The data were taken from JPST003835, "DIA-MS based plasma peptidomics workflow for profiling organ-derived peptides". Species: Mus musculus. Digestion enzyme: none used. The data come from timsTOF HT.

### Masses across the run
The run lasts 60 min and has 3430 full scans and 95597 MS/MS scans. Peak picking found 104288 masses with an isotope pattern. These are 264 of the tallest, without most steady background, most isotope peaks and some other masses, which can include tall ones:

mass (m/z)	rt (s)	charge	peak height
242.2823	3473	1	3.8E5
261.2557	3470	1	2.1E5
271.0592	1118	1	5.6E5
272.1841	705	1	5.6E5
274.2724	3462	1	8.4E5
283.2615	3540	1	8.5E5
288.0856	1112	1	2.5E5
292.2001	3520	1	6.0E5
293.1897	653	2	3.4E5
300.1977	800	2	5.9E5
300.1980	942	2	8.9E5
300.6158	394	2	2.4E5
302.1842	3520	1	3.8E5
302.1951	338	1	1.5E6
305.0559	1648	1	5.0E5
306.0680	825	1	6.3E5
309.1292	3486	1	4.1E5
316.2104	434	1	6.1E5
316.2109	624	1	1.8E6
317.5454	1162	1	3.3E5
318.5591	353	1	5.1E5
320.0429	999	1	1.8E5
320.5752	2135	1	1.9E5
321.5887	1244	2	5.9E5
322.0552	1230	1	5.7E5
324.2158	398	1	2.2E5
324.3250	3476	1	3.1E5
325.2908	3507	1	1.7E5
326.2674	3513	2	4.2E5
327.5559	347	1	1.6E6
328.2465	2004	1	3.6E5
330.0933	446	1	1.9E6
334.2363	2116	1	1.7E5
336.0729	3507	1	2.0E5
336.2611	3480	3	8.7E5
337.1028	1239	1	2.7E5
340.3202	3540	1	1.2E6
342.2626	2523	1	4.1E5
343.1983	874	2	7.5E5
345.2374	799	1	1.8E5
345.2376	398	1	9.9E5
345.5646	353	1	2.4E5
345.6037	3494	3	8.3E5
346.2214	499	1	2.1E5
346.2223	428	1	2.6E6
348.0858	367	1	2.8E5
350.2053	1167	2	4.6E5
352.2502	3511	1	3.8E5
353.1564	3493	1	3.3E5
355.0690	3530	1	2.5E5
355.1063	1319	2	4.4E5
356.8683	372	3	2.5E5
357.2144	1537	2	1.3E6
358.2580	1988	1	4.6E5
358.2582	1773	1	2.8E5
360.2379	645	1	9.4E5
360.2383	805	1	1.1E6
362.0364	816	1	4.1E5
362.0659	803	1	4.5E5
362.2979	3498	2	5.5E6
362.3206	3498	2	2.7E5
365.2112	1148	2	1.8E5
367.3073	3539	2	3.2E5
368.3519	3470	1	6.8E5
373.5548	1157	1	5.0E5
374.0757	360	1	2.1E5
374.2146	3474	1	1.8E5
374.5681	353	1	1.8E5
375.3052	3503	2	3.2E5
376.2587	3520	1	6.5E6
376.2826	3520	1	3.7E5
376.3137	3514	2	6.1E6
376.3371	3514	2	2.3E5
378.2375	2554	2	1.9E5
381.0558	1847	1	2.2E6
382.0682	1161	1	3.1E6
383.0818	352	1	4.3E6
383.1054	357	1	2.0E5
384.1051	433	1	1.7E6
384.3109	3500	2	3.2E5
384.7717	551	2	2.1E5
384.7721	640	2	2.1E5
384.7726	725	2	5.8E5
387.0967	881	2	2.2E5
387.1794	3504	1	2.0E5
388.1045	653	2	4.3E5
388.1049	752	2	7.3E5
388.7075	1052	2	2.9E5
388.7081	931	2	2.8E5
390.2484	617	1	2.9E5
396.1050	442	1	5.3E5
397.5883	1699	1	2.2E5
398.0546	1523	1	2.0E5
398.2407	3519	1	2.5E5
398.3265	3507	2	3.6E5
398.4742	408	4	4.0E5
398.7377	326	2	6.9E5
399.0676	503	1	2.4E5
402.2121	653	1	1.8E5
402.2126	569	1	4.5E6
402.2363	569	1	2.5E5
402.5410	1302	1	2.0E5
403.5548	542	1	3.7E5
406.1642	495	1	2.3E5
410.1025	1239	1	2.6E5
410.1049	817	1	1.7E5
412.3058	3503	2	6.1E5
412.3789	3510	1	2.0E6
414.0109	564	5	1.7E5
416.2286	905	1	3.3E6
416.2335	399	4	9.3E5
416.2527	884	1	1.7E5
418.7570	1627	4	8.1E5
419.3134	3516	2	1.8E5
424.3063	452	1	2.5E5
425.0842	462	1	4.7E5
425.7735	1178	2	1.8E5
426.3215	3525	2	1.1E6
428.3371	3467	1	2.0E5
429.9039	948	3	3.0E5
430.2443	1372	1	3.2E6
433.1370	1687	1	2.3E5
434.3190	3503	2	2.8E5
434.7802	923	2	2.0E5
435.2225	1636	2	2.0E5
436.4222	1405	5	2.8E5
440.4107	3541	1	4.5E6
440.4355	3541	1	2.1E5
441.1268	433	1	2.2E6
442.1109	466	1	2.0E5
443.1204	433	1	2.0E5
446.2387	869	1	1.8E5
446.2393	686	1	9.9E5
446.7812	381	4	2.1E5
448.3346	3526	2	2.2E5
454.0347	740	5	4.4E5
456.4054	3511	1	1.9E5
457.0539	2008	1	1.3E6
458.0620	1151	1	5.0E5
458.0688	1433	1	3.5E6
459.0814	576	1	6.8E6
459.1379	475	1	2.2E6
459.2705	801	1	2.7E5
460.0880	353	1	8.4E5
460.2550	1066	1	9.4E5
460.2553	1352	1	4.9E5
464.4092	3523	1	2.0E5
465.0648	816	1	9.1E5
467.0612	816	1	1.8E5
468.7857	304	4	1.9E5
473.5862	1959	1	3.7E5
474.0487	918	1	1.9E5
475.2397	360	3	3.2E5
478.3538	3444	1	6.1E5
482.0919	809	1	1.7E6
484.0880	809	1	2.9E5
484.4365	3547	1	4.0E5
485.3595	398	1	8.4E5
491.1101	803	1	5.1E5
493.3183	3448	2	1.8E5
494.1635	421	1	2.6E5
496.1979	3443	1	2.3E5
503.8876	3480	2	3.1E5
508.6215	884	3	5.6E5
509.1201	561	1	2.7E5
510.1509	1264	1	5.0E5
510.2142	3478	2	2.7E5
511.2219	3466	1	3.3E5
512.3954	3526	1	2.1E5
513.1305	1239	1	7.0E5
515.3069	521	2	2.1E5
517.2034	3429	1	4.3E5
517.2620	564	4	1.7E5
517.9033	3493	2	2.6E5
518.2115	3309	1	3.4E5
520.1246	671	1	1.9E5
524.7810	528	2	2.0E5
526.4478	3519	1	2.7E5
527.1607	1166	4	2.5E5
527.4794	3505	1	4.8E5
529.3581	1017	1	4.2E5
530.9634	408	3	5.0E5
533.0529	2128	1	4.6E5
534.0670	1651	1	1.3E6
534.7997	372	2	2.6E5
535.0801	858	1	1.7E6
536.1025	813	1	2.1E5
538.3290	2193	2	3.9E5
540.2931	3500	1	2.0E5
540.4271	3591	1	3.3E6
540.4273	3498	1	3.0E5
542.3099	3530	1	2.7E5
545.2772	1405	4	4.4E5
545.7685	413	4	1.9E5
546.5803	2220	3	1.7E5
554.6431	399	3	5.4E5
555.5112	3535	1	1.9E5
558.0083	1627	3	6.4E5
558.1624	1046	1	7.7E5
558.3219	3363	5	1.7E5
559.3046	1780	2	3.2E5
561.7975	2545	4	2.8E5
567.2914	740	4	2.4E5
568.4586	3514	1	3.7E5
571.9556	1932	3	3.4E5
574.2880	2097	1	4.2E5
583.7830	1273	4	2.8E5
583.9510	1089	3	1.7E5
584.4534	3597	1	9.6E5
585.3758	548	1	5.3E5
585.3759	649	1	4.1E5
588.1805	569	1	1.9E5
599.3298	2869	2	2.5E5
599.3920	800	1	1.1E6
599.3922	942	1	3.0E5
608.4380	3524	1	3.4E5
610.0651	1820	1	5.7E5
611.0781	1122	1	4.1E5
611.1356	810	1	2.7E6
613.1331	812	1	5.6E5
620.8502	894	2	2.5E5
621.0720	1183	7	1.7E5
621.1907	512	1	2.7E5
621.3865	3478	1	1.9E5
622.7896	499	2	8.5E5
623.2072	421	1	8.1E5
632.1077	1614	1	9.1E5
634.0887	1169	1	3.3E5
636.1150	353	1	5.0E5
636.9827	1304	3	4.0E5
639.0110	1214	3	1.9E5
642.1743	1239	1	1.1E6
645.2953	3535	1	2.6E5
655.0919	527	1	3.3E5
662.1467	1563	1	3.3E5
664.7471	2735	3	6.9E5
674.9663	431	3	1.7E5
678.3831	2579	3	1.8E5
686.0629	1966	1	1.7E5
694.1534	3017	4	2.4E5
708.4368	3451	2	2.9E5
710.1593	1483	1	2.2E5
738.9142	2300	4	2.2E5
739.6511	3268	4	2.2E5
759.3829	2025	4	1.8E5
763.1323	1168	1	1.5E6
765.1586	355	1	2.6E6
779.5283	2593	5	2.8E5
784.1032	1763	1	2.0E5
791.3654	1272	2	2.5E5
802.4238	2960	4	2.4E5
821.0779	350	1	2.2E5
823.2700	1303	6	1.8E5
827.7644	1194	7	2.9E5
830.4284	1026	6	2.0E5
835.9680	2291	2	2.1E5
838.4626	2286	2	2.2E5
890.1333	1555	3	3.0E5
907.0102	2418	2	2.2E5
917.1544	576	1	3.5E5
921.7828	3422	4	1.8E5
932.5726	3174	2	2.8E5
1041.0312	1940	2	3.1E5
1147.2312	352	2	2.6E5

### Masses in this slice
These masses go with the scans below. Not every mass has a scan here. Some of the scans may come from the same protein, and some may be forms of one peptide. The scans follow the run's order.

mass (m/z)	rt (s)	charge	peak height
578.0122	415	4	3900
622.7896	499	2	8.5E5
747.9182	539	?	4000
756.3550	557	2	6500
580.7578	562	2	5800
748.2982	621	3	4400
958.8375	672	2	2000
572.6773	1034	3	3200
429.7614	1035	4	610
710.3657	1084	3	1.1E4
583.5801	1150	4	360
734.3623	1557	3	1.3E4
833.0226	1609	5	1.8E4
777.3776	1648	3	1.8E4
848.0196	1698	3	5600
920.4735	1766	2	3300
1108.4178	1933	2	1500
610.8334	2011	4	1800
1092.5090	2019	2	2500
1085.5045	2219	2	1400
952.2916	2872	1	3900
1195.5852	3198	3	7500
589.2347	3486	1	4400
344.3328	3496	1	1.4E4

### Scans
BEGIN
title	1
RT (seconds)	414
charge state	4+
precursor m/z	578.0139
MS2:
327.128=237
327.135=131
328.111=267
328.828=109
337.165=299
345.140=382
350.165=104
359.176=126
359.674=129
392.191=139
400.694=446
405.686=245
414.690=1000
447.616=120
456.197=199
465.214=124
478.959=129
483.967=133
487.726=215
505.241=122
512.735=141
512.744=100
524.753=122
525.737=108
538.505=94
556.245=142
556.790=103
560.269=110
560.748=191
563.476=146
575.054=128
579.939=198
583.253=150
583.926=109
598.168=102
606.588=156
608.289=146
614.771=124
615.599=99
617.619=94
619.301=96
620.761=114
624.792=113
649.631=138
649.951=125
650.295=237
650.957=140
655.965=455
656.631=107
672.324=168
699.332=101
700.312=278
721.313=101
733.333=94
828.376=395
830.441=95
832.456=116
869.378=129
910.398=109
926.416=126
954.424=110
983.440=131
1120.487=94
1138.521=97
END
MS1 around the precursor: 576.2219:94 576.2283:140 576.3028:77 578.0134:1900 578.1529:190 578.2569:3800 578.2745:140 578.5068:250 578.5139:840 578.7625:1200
Sequence: ERHGGYQPSDEHKTDLNPDN, fairly confident
Source protein: Creatine kinase B-type (Ckb, Q04447)
Peak labels: y3-H2O+ = 327.13 | y3-NH3+ = 328.11 | y3+ = 345.14 | b7-H2O++ = 405.69 | b7++ = 414.69 | y10-NH3++ = 583.25 | b16+++ = 617.62 | a6+ = 672.32 | b6+ = 700.31 | b7+ = 828.38 | b15++ = 869.38

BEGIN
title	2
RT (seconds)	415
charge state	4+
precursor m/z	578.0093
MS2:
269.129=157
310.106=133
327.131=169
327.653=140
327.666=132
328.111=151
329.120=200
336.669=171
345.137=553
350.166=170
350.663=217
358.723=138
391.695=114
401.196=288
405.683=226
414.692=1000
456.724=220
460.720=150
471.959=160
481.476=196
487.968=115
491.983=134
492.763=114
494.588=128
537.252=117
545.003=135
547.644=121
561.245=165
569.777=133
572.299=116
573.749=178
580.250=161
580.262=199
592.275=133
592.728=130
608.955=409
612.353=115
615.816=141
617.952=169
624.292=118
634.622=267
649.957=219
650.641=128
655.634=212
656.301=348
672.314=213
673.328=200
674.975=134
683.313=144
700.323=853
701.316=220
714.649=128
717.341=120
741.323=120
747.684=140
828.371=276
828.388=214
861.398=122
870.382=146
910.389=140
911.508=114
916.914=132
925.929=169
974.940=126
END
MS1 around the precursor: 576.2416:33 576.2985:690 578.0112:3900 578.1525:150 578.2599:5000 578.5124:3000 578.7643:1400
The same precursor as scan 1 and at about the same time. Recurring here: scan 1's b6+, b7+, b7++ and y3+.
Sequence: ERHGGYQPSDEHKTDLNPDN, fairly confident
Source protein: Creatine kinase B-type (Ckb, Q04447)
Peak labels: b5++ = 269.13 | y3-H2O+ = 327.13 | y3-NH3+ = 328.11 | y3+ = 345.14 | b6++ = 350.66 | b7-H2O++ = 405.68 | b7++ = 414.69 | b5+ = 537.25 | p-NH3++++ = 573.75 | b17+++ = 655.63 | b6+ = 700.32 | y13++ = 741.32 | b7+ = 828.37 | b16-H2O++ = 916.91 | b16++ = 925.93

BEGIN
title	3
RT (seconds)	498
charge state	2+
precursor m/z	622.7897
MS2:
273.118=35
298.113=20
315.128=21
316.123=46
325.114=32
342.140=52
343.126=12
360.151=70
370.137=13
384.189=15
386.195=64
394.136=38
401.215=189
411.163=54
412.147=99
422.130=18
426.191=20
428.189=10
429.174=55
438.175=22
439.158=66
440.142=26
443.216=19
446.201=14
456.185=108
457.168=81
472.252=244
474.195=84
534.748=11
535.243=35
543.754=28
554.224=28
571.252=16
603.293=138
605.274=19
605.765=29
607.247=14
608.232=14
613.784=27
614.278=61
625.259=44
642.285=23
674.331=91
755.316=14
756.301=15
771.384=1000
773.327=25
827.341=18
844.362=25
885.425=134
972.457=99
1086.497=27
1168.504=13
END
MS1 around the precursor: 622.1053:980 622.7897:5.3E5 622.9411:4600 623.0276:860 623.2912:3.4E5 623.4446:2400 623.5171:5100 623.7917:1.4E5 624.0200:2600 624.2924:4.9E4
Sequence: SANSNPAMAPRE, confident
Source protein: Somatostatin (Sst, P60041)
Peak labels: b3+ = 273.12 | int NSN-H2O = 298.11 | int NSN = 316.12 | b4-H2O+ = 342.14 | b4-NH3+ = 343.13 | b4+ = 360.15 | y3-NH3+ = 384.19 | y7++ = 386.20 | y3+ = 401.22 | y8++ = 443.22 | a5+ = 446.20 | b5-H2O+ = 456.19 | b5-NH3+ = 457.17 | y4+ = 472.25 | b5+ = 474.20 | y10-H2O++ = 534.75 | y10-NH3++ = 535.24 | y10++ = 543.75 | b6-NH3+ = 554.22 | b6+ = 571.25 | y5+ = 603.29 | p-H2O++ = 613.78 | p-NH3++ = 614.28 | b7-NH3+ = 625.26 | b7+ = 642.29 | y6+ = 674.33 | b8-H2O+ = 755.32 | b8-NH3+ = 756.30 | y7+ = 771.38 | b8+ = 773.33 | b9-NH3+ = 827.34 | b9+ = 844.36 | y8+ = 885.43 | y9+ = 972.46 | y10+ = 1086.50

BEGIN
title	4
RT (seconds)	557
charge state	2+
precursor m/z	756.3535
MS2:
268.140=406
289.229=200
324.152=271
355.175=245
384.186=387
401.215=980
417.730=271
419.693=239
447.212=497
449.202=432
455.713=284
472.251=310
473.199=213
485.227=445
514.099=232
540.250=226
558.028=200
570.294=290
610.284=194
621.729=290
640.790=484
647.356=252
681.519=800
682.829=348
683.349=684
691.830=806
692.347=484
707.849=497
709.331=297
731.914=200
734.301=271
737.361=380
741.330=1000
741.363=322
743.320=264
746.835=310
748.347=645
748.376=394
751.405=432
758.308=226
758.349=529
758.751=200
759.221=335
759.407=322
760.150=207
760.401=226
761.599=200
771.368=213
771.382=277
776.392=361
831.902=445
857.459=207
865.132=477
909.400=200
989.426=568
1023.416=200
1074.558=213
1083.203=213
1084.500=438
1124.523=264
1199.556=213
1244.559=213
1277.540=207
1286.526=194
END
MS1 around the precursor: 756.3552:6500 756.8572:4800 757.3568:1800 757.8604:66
Compared with scan 3, the neutral mass is about 267.13 Da heavier. Recurring here: that scan's y3+, y4+ and y7+. Shifted by that mass: scan 3's b3+ to 540.25 (b5+ here), b5+ to 741.33 (b7+ here).
Sequence: (-17.03)-QRSANSNPAMAPRE, confident
Source protein: Somatostatin (Sst, P60041)
Peak labels: b2+ = 268.14 | b3+ = 355.18 | y3-NH3+ = 384.19 | y3+ = 401.22 | b8++ = 419.69 | y4+ = 472.25 | b5+ = 540.25 | b13++ = 682.83 | y13-H2O++ = 691.83 | b7+ = 741.33 | y7+ = 771.38 | b10-NH3+ = 1023.42 | y12+ = 1244.56

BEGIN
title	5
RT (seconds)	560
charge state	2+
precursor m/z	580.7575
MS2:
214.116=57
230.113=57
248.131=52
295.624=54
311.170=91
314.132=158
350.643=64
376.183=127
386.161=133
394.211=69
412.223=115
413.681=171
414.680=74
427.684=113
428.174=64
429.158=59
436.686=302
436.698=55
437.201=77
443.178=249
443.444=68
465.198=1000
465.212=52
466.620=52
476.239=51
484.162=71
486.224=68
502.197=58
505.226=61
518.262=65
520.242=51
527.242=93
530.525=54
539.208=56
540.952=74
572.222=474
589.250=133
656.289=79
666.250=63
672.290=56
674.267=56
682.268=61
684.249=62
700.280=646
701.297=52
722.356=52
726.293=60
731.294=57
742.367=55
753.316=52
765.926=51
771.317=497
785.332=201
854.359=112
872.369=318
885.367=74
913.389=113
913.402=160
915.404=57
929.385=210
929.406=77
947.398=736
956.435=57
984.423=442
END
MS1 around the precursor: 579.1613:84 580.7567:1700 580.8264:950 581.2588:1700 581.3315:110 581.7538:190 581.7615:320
Sequence: GGVPTDEEQATG, confident
Source protein: Cytochrome c oxidase subunit 5B, mitochondrial (Cox5b, P19536)
Peak labels: b3+ = 214.12 | y3-H2O+ = 230.11 | b4+ = 311.17 | y4+ = 376.18 | b5-H2O+ = 394.21 | b5+ = 412.22 | int PTDE = 443.18 | y5+ = 505.23 | b6+ = 527.24 | int PTDEE = 572.22 | b7+ = 656.29 | int PTDEEQ = 700.28 | y7-H2O+ = 731.29 | b8+ = 785.33 | b9+ = 913.39 | y9-H2O+ = 929.39 | y9+ = 947.40 | a10+ = 956.44 | b10+ = 984.42

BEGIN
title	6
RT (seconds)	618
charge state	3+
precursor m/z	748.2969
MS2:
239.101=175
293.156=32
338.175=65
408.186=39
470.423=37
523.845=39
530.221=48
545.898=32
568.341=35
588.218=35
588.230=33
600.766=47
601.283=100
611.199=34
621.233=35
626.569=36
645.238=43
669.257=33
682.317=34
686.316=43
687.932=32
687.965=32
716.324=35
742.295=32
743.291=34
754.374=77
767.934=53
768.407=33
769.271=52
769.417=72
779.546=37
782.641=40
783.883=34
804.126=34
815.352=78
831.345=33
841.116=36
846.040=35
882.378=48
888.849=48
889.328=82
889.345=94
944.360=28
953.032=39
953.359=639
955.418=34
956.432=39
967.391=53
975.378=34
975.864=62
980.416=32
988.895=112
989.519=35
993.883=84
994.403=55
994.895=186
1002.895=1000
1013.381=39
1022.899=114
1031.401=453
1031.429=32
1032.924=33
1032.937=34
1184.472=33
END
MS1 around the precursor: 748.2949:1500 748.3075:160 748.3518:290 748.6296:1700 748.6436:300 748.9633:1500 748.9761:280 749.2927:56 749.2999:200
Sequence: AVREDDEDEDDDKEDEVGY, fairly confident
Source protein: Testican-1 (Spock1, Q62288)
Peak labels: y2+ = 239.10 | y3+ = 338.18 | b7++ = 408.19 | b9++ = 530.22 | b11++ = 645.24 | b6+ = 686.32 | p-H2O+++ = 742.30 | b7+ = 815.35 | b15++ = 888.85 | b15++ M+1 = 889.35 | b16-H2O++ = 944.36 | b16++ = 953.36 | b17-H2O++ = 993.88 | b17++ = 1002.90 | b18-NH3++ = 1022.90 | b18++ = 1031.40 | y10+ = 1184.47

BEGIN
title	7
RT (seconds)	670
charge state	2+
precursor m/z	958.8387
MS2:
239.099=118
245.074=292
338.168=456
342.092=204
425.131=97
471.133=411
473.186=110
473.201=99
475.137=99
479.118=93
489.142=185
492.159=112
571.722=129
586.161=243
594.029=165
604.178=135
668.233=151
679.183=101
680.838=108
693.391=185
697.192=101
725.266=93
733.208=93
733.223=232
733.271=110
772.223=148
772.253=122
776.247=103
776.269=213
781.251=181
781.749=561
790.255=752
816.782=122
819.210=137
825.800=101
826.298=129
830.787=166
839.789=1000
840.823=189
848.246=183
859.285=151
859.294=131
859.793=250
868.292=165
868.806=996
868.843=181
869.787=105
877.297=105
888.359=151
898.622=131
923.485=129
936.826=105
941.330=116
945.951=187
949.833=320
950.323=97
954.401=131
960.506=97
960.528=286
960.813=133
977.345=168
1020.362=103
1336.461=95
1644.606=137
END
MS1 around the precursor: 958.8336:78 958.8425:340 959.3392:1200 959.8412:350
Against scan 6, the neutral mass is about 326.21 Da lighter. Recurring here: scan 6's y2+ and y3+. Moved by the same mass, divided by the ion's charge: scan 6's b7+ to 489.14 (b4+ here), b16++ to 790.26 (b13++ here), b17++ to 839.79 (b14++ here), b18++ to 868.29 (b15++ here).
Sequence: EDDEDEDDDKEDEVGY, confident
Source protein: Testican-1 (Spock1, Q62288)
Peak labels: y2+ = 239.10 | b2+ = 245.07 | y3+ = 338.17 | b3-H2O+ = 342.09 | b4-H2O+ = 471.13 | int EDEV = 473.19 | b4+ = 489.14 | b5-H2O+ = 586.16 | b5+ = 604.18 | b11++ = 668.23 | b6+ = 733.22 | b13-H2O++ = 781.25 | b13-NH3++ = 781.75 | b13++ = 790.26 | b14-H2O++ = 830.79 | b14++ = 839.79 | b7+ = 848.25 | b15-H2O++ = 859.29 | b15-NH3++ = 859.79 | b15++ = 868.29 | p-H2O++ = 949.83 | p-NH3++ = 950.32 | y8+ = 954.40

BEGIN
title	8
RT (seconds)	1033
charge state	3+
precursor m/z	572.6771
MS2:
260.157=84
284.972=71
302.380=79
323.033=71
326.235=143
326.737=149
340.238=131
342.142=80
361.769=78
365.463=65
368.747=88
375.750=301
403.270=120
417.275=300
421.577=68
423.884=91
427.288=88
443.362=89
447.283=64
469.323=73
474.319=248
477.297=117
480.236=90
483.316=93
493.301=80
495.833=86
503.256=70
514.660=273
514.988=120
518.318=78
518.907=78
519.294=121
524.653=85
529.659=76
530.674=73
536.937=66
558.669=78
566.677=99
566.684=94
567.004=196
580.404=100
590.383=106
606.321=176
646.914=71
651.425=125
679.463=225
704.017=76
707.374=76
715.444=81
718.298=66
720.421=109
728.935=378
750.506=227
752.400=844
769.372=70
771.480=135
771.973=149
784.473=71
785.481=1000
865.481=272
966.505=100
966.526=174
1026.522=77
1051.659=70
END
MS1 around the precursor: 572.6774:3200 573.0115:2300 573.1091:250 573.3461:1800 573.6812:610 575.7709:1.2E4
Sequence: VRKPVVATISKGGYLQ, confident
Source protein: Cystine/glutamate transporter (Slc7a11, Q9WTR6)
Peak labels: y2+ = 260.16 | b6++ = 340.24 | b7++ = 375.75 | b8-H2O++ = 417.28 | y4+ = 480.24 | y10++ = 519.29 | p-H2O+++ = 566.68 | p-NH3+++ = 567.00 | b5+ = 580.40 | b11++ = 590.38 | b6+ = 679.46 | b14-NH3++ = 720.42 | b14++ = 728.94 | b7+ = 750.51 | y7+ = 752.40 | b15++ = 785.48 | y8+ = 865.48 | y9+ = 966.53 | b10+ = 1051.66

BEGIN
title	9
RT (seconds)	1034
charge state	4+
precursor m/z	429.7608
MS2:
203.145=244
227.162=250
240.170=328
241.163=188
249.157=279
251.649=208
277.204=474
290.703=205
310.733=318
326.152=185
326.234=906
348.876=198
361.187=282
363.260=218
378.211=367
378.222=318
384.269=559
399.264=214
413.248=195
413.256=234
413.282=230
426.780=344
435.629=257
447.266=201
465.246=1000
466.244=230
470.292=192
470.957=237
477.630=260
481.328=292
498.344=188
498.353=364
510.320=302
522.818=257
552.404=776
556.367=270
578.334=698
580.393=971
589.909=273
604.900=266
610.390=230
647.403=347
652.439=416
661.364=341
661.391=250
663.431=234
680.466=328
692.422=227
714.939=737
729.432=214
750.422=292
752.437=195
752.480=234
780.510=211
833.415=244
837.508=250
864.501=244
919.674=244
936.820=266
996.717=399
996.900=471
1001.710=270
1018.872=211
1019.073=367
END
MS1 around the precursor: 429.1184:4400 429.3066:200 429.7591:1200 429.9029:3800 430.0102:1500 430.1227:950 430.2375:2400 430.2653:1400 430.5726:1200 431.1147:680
Sequence: VRKPVVATISKGGYLQ, doubtful / VLVMGRTKREITTLV, doubtful
Source protein: Cystine/glutamate transporter (Slc7a11, Q9WTR6), if the peptide is right
Peak labels (first sequence): b6+++ = 227.16 | b4++ = 241.16 | b5++ = 290.70 | b3+ = 384.27 | b4+ = 481.33 | b5+ = 580.39 | b12-NH3++ = 610.39 | b13++ = 647.40

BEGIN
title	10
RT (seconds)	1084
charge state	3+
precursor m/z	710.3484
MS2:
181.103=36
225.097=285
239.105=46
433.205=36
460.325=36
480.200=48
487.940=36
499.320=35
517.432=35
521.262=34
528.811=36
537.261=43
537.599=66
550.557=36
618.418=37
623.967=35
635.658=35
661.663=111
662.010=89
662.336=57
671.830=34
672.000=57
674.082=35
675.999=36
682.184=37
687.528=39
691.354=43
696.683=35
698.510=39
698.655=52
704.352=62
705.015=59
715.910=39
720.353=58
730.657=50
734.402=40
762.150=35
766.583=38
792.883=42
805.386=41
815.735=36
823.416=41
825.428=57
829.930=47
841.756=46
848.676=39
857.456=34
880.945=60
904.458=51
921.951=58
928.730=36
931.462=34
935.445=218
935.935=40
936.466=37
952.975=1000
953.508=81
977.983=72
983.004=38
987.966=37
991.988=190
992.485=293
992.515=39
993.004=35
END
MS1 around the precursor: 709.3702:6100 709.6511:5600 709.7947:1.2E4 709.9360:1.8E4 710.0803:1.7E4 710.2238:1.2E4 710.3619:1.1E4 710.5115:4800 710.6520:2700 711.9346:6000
Sequence: SHPSYRHLADRMGTPYLQ, fairly confident
Source protein: Dynamin-1 (Dnm1, P39053)
Peak labels: b2+ = 225.10 | b7++ = 433.21 | p-H2O+++ = 704.35 | b14++ = 805.39 | y15++ = 904.46 | b16++ = 935.45 | y16++ = 952.98 | b17++ = 991.99 | b17++ M+1 = 992.49

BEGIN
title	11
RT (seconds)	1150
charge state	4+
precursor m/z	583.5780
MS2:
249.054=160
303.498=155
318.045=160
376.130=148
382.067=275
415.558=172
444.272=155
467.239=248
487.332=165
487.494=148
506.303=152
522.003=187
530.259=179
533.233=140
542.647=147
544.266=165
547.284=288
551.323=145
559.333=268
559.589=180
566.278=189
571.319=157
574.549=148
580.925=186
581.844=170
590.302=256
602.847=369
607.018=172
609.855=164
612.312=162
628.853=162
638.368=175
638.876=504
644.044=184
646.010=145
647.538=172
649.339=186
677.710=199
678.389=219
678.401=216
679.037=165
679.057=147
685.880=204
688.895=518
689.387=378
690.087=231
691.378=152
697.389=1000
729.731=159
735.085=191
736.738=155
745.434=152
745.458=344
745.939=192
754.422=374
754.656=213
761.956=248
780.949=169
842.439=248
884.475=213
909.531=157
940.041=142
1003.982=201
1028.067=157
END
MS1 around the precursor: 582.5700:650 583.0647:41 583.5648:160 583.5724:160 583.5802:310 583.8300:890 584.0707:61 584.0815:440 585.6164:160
Sequence: AGLGSQEKALTASPPAARRSLLH, fairly confident
Source protein: SH3 and multiple ankyrin repeat domains protein 1 (Shank1, D3YZU1)
Peak labels: y10++ = 559.33 | y11++ = 602.85 | y12++ = 638.37 | y19+++ = 678.39 | y13++ = 688.90 | y20+++ = 697.39 | y21+++ = 735.09 | y14++ = 745.43 | y14++ M+1 = 745.94 | y15++ = 780.95 | b9+ = 842.44 | y17++ = 909.53

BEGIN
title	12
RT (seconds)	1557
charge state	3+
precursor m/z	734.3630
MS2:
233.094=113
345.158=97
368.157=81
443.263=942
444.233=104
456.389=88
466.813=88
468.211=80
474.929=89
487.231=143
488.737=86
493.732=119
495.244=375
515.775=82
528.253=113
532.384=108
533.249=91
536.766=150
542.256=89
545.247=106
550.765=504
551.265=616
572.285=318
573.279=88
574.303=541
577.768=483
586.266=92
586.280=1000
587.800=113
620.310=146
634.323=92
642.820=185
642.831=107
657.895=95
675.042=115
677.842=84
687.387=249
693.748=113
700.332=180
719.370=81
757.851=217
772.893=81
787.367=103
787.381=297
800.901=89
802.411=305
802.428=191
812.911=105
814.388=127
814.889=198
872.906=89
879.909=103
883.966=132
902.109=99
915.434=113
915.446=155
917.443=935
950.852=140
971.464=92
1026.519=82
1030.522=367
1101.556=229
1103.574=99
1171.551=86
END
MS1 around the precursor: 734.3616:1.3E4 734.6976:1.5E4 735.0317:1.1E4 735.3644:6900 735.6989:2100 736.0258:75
Sequence: MEQRLEQGQAIDDLMPAQK, confident
Source protein: Creatine kinase B-type (Ckb, Q04447)
Peak labels: a2+ = 233.09 | y4+ = 443.26 | y9++ = 515.78 | b9-NH3++ = 542.26 | b4+ = 545.25 | b9++ = 550.77 | b9++ M+1 = 551.27 | y5+ = 574.30 | b10-NH3++ = 577.77 | b10++ = 586.28 | b11++ = 642.82 | y6+ = 687.39 | b12++ = 700.33 | b13++ = 757.85 | b6+ = 787.38 | y7+ = 802.41 | b14++ = 814.39 | b14++ M+1 = 814.89 | b15++ = 879.91 | b7+ = 915.43 | y8+ = 917.44 | y18-H2O++ = 1026.52 | y9+ = 1030.52 | y10+ = 1101.56 | b10+ = 1171.55

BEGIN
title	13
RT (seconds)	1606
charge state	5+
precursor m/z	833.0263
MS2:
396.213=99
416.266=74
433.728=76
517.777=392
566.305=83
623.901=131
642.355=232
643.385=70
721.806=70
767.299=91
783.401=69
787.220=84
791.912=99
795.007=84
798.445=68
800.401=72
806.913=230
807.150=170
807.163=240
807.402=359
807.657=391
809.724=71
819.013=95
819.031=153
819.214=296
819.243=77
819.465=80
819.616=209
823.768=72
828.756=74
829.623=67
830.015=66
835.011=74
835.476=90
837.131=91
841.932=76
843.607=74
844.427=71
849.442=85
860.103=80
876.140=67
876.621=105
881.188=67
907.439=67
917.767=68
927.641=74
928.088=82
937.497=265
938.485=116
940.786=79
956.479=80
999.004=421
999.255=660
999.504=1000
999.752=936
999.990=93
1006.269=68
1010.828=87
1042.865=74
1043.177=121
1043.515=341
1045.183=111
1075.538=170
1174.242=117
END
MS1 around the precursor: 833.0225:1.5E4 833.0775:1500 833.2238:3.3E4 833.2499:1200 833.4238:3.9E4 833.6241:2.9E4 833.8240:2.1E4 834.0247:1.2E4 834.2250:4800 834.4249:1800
Sequence: unknown

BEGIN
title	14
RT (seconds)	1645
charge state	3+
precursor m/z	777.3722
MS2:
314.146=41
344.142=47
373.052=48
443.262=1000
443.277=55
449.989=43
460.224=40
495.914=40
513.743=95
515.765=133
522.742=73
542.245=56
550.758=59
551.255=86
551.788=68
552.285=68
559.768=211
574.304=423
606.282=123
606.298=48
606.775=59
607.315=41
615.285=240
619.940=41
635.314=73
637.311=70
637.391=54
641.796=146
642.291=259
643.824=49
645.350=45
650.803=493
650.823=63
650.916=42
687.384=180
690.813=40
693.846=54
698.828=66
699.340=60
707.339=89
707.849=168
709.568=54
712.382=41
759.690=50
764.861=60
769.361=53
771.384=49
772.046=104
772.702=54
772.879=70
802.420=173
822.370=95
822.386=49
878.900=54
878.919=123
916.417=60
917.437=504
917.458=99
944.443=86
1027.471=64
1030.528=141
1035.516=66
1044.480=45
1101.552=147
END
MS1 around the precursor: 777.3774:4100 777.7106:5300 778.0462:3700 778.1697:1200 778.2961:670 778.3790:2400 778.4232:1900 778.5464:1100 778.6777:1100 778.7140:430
Against scan 12, the neutral mass is about 129.03 Da heavier. The peaks in common include that scan's y4+, y5+, y6+, y7+, y8+, y9+, y9++ and y10+. Moved by the same mass, divided by the ion's charge: that scan's b6+ to 916.42 (b7+ here), b7+ to 1044.48 (b8+ here), b9++ to 615.29 (b10++ here), b10++ to 650.80 (b11++ here), b11++ to 707.34 (b12++ here).
Sequence: EMEQRLEQGQAIDDLMPAQK, confident
Source protein: Creatine kinase B-type (Ckb, Q04447)
Peak labels: int QGQ = 314.15 | y4+ = 443.26 | b8-H2O++ = 513.74 | y9++ = 515.77 | b8++ = 522.74 | b9-H2O++ = 542.25 | b9++ = 551.26 | y5+ = 574.30 | b10-H2O++ = 606.28 | y11-H2O++ = 606.30 | b10-NH3++ = 606.78 | b10++ = 615.29 | y12-NH3++ = 635.31 | b11-H2O++ = 641.80 | b11-NH3++ = 642.29 | y12++ = 643.82 | b11++ = 650.80 | y6+ = 687.38 | b12-NH3++ = 698.83 | y13-NH3++ = 699.34 | b12++ = 707.34 | y13++ = 707.85 | b13++ = 764.86 | b6-H2O+ = 769.36 | p-H2O+++ = 771.38 | y7+ = 802.42 | b14++ = 822.37 | b15++ = 878.92 | b7+ = 916.42 | y8+ = 917.44 | b16++ = 944.44 | b8-NH3+ = 1027.47 | y9+ = 1030.53 | y18++ = 1035.52 | b8+ = 1044.48 | y10+ = 1101.55

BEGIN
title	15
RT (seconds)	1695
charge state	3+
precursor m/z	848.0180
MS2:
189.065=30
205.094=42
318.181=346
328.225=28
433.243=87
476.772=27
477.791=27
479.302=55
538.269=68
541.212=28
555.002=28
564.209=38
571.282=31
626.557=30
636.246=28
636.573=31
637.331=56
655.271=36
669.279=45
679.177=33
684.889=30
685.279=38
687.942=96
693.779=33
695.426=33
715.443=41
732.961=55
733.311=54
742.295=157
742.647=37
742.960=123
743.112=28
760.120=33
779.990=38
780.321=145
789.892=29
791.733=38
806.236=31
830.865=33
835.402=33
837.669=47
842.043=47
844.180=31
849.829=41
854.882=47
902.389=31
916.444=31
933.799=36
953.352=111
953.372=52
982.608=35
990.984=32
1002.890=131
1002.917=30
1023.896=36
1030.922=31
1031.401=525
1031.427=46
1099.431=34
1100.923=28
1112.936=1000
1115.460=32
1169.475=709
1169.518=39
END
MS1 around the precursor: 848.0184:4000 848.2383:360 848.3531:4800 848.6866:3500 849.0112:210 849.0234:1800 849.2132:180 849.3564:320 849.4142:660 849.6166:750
Compared with scan 6, the neutral mass is about 299.16 Da heavier. Shared peaks include that scan's b16++, b17++ and b18++. Moved by the same mass: that scan's y2+ to 538.27 (y4+ here), y3+ to 637.33 (y5+ here).
Sequence: AVREDDEDEDDDKEDEVGYIW, fairly confident
Source protein: Testican-1 (Spock1, Q62288)
Peak labels: y1+ = 205.09 | y2+ = 318.18 | int VGYI = 433.24 | y4+ = 538.27 | b5+ = 571.28 | y5+ = 637.33 | b6-NH3+ = 669.28 | y12-H2O++ = 733.31 | b16++ = 953.35 | b17++ = 1002.89 | b18++ = 1031.40 | b19++ = 1112.94 | b20++ = 1169.48

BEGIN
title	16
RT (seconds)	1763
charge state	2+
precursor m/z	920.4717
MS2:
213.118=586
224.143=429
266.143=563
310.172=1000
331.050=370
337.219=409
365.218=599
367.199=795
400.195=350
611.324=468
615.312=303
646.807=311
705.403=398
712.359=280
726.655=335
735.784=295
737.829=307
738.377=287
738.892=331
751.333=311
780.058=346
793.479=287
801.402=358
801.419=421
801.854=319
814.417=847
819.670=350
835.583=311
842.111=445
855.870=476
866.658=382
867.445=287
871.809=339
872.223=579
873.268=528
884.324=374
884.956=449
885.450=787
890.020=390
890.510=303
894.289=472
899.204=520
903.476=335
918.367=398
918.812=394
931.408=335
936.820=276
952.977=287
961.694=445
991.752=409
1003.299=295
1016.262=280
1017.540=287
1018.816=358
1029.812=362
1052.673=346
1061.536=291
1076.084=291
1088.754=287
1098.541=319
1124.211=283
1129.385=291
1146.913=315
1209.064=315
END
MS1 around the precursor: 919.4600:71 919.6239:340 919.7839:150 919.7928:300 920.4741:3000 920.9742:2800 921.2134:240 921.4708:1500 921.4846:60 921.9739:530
Sequence: APPVPSRPGASPDPFGPPP, fairly confident
Source protein: Dynamin-1 (Dnm1, P39053)
Peak labels: y3+ = 310.17 | b4+ = 365.22 | y4+ = 367.20 | y6+ = 611.32 | b13++ = 615.31 | b7+ = 705.40 | y15++ = 738.38 | b17++ = 814.42 | y18++ = 884.96 | y18++ M+1 = 885.45 | b11+ = 1017.54

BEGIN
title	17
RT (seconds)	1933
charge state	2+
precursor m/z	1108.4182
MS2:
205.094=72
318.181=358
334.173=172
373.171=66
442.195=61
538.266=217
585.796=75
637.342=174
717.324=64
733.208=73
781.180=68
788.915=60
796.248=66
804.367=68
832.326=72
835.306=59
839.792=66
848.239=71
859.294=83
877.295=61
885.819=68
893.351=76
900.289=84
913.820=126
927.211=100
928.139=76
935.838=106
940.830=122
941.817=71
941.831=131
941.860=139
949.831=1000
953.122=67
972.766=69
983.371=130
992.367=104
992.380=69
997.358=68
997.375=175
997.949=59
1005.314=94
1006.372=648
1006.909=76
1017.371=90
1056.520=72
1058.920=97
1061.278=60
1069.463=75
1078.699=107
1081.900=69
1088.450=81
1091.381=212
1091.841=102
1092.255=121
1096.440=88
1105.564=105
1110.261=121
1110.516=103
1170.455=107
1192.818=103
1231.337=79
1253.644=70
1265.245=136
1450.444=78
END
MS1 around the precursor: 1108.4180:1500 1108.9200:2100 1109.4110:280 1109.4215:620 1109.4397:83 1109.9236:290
Compared with scan 7, this peptide measures about 299.16 Da heavier. The peaks in common include that scan's b6+, b7+ and b14++. Moved by the same mass: that scan's y2+ to 538.27 (y4+ here), y3+ to 637.34 (y5+ here).
Sequence: EDDEDEDDDKEDEVGYIW, fairly confident
Source protein: Testican-1 (Spock1, Q62288)
Peak labels: y1+ = 205.09 | y2+ = 318.18 | int GYI = 334.17 | int DKE = 373.17 | y4+ = 538.27 | y5+ = 637.34 | b6+ = 733.21 | b14++ = 839.79 | b7+ = 848.24 | b15-H2O++ = 859.29 | b16-H2O++ = 940.83 | b16++ = 949.83 | b17-H2O++ = 997.38 | b17++ = 1006.37 | b12+ = 1450.44

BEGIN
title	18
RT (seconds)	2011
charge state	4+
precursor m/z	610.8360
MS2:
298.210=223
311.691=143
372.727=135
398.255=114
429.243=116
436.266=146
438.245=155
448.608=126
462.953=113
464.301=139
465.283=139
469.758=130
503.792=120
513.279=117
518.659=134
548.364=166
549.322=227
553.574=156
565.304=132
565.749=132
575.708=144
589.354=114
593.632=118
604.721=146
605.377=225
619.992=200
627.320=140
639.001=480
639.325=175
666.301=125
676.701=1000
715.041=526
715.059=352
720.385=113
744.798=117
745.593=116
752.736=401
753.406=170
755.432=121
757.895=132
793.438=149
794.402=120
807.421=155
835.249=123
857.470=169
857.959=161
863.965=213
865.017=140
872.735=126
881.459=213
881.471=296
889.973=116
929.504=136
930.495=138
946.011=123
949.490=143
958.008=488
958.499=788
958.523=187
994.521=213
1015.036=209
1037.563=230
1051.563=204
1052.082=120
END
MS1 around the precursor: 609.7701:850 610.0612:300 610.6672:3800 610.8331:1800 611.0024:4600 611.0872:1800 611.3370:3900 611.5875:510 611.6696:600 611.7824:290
Sequence: ALLDLGGSPNYKDRRGLTPLFH, fairly confident
Source protein: SH3 and multiple ankyrin repeat domains protein 1 (Shank1, D3YZU1)
Peak labels: b3+ = 298.21 | y4+ = 513.28 | y16+++ = 619.99 | y17+++ = 639.00 | y18+++ = 676.70 | y19+++ = 715.04 | y20+++ = 752.74 | b16++ = 857.47 | y16++ = 929.50 | y17-NH3++ = 949.49 | y17++ = 958.01

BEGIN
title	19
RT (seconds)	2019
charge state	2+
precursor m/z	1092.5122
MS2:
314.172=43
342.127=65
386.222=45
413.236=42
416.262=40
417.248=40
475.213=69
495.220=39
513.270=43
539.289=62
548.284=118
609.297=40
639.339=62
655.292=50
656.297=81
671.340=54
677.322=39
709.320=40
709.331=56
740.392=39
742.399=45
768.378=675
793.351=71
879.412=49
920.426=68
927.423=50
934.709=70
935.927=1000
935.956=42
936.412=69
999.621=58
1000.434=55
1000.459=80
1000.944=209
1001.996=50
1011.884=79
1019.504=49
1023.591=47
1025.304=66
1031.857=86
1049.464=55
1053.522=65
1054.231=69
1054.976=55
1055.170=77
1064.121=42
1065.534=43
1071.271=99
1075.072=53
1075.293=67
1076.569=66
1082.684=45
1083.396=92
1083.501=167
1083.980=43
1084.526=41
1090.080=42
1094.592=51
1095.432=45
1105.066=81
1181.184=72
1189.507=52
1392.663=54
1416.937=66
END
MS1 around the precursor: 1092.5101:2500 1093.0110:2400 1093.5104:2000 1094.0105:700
Sequence: ALEPEDLPQAAEQDEMRLE, confident
Source protein: Somatostatin (Sst, P60041)
Peak labels: b3+ = 314.17 | int PED = 342.13 | y3+ = 417.25 | y4+ = 548.28 | b6+ = 655.29 | y5+ = 677.32 | b7+ = 768.38 | y7+ = 920.43 | y16-NH3++ = 927.42 | y16++ = 935.93 | y17++ = 1000.46 | y8+ = 1049.46 | p-H2O++ = 1083.50 | p-NH3++ = 1083.98 | b13+ = 1392.66

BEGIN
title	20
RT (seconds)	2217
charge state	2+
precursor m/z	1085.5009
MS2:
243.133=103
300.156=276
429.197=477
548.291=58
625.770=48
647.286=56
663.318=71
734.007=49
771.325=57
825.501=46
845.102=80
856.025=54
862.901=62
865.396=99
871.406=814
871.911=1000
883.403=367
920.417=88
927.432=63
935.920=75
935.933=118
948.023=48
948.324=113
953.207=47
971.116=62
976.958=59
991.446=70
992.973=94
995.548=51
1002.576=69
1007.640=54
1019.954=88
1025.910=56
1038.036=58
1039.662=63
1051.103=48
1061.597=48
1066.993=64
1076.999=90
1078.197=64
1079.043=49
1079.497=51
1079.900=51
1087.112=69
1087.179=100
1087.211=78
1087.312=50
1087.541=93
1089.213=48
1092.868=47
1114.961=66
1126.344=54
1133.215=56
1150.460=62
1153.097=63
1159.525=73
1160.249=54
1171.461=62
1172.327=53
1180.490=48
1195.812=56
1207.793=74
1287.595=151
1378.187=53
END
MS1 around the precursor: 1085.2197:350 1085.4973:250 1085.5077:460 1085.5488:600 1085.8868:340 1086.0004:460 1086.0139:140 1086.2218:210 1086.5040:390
Sequence: DALEPEDLPQAAEQDEMRL, fairly confident
Source protein: Somatostatin (Sst, P60041)
Peak labels: int LE = 243.13 | b3+ = 300.16 | b4+ = 429.20 | y4+ = 548.29 | y5+ = 663.32 | y15-NH3++ = 862.90 | b8-H2O+ = 865.40 | y15++ = 871.41 | y15++ M+1 = 871.91 | b8+ = 883.40 | y7+ = 920.42 | y16-NH3++ = 927.43 | y16++ = 935.93 | y8+ = 991.45 | b18++ = 1019.95 | p-NH3++ = 1077.00 | y11+ = 1287.60

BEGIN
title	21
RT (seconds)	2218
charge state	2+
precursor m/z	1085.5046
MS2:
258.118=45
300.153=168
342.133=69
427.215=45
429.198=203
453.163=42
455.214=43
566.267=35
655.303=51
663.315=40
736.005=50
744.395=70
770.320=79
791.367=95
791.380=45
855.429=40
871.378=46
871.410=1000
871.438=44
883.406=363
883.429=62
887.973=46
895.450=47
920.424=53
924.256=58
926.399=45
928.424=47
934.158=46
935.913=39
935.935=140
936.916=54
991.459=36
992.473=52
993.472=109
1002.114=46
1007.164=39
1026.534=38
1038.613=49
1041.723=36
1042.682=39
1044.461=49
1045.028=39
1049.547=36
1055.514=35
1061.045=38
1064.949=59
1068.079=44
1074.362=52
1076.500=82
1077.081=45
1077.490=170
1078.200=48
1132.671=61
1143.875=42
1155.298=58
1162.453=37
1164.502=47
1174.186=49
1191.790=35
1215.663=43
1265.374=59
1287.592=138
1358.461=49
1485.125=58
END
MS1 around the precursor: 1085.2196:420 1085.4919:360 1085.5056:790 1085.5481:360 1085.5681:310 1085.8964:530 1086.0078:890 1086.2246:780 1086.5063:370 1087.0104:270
The same precursor as scan 20 and at about the same time. Shared peaks include that scan's b4+, b8+, y5+, y7+, y8+, y11+, y15++ and y16++.
Sequence: DALEPEDLPQAAEQDEMRL, confident
Source protein: Somatostatin (Sst, P60041)
Peak labels: b3+ = 300.15 | int PED = 342.13 | b4+ = 429.20 | int PEDL = 455.21 | b6+ = 655.30 | y5+ = 663.32 | b7+ = 770.32 | y6+ = 791.37 | y15++ = 871.41 | b8+ = 883.41 | y7+ = 920.42 | y16++ = 935.94 | y8+ = 991.46 | y17++ = 992.47 | y9-H2O+ = 1044.46 | p-H2O++ = 1076.50 | y11+ = 1287.59

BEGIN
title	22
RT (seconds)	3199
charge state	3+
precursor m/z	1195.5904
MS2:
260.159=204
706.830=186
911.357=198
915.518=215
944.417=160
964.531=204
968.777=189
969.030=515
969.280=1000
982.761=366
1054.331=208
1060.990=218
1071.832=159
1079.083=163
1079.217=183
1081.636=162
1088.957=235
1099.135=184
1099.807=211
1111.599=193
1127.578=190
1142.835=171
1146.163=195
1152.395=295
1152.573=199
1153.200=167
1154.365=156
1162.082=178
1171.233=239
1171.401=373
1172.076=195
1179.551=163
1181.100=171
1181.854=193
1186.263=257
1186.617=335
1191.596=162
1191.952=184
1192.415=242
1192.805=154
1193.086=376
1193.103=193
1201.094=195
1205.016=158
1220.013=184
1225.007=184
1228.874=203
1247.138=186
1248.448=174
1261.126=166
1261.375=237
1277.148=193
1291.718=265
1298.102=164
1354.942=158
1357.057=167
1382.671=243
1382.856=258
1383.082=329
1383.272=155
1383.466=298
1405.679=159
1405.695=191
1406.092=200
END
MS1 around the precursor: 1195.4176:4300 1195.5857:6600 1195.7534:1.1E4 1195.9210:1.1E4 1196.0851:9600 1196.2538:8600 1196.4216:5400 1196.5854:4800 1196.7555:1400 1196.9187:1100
Sequence: not identified

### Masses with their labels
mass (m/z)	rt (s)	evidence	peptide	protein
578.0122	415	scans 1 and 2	ERHGGYQPSDEHKTDLNPDN	Ckb
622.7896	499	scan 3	SANSNPAMAPRE	Sst
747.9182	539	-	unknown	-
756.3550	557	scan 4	(-17.03)-QRSANSNPAMAPRE	Sst
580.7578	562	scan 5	GGVPTDEEQATG	Cox5b
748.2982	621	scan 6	AVREDDEDEDDDKEDEVGY	Spock1
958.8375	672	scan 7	EDDEDEDDDKEDEVGY	Spock1
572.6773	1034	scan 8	VRKPVVATISKGGYLQ	Slc7a11
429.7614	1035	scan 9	VRKPVVATISKGGYLQ (only a guess)	Slc7a11, if the peptide is right
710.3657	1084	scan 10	SHPSYRHLADRMGTPYLQ	Dnm1
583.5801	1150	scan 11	AGLGSQEKALTASPPAARRSLLH	Shank1
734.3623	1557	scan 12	MEQRLEQGQAIDDLMPAQK	Ckb
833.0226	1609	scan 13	unknown	-
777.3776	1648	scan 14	EMEQRLEQGQAIDDLMPAQK	Ckb
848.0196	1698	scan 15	AVREDDEDEDDDKEDEVGYIW	Spock1
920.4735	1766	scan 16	APPVPSRPGASPDPFGPPP	Dnm1
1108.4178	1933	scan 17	EDDEDEDDDKEDEVGYIW	Spock1
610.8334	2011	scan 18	ALLDLGGSPNYKDRRGLTPLFH	Shank1
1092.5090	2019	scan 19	ALEPEDLPQAAEQDEMRLE	Sst
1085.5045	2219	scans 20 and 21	DALEPEDLPQAAEQDEMRL	Sst
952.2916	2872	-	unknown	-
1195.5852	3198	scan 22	unknown	-
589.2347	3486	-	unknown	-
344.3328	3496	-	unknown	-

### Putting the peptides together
- Scans 1, 2, 12 and 14: 3 peptides of Creatine kinase B-type (Ckb, Q04447). These scans cover residues 95-114 and 362-381 of its 381 residues.
- Scans 3, 4, 19, 20 and 21: 4 peptides of Somatostatin (Sst, P60041). These scans cover residues 66-85 and 87-100 of its 116 residues.
- Scans 6, 7, 15 and 17: 4 peptides of Testican-1 (Spock1, Q62288). These scans cover residues 422-442 of its 442 residues.
- Scans 10 and 16: 2 peptides of Dynamin-1 (Dnm1, P39053). These scans cover residues 261-278 and 812-830 of its 867 residues.
- Scans 11 and 18: 2 peptides of SH3 and multiple ankyrin repeat domains protein 1 (Shank1, D3YZU1). These scans cover residues 265-286 and 1430-1452 of its 2167 residues.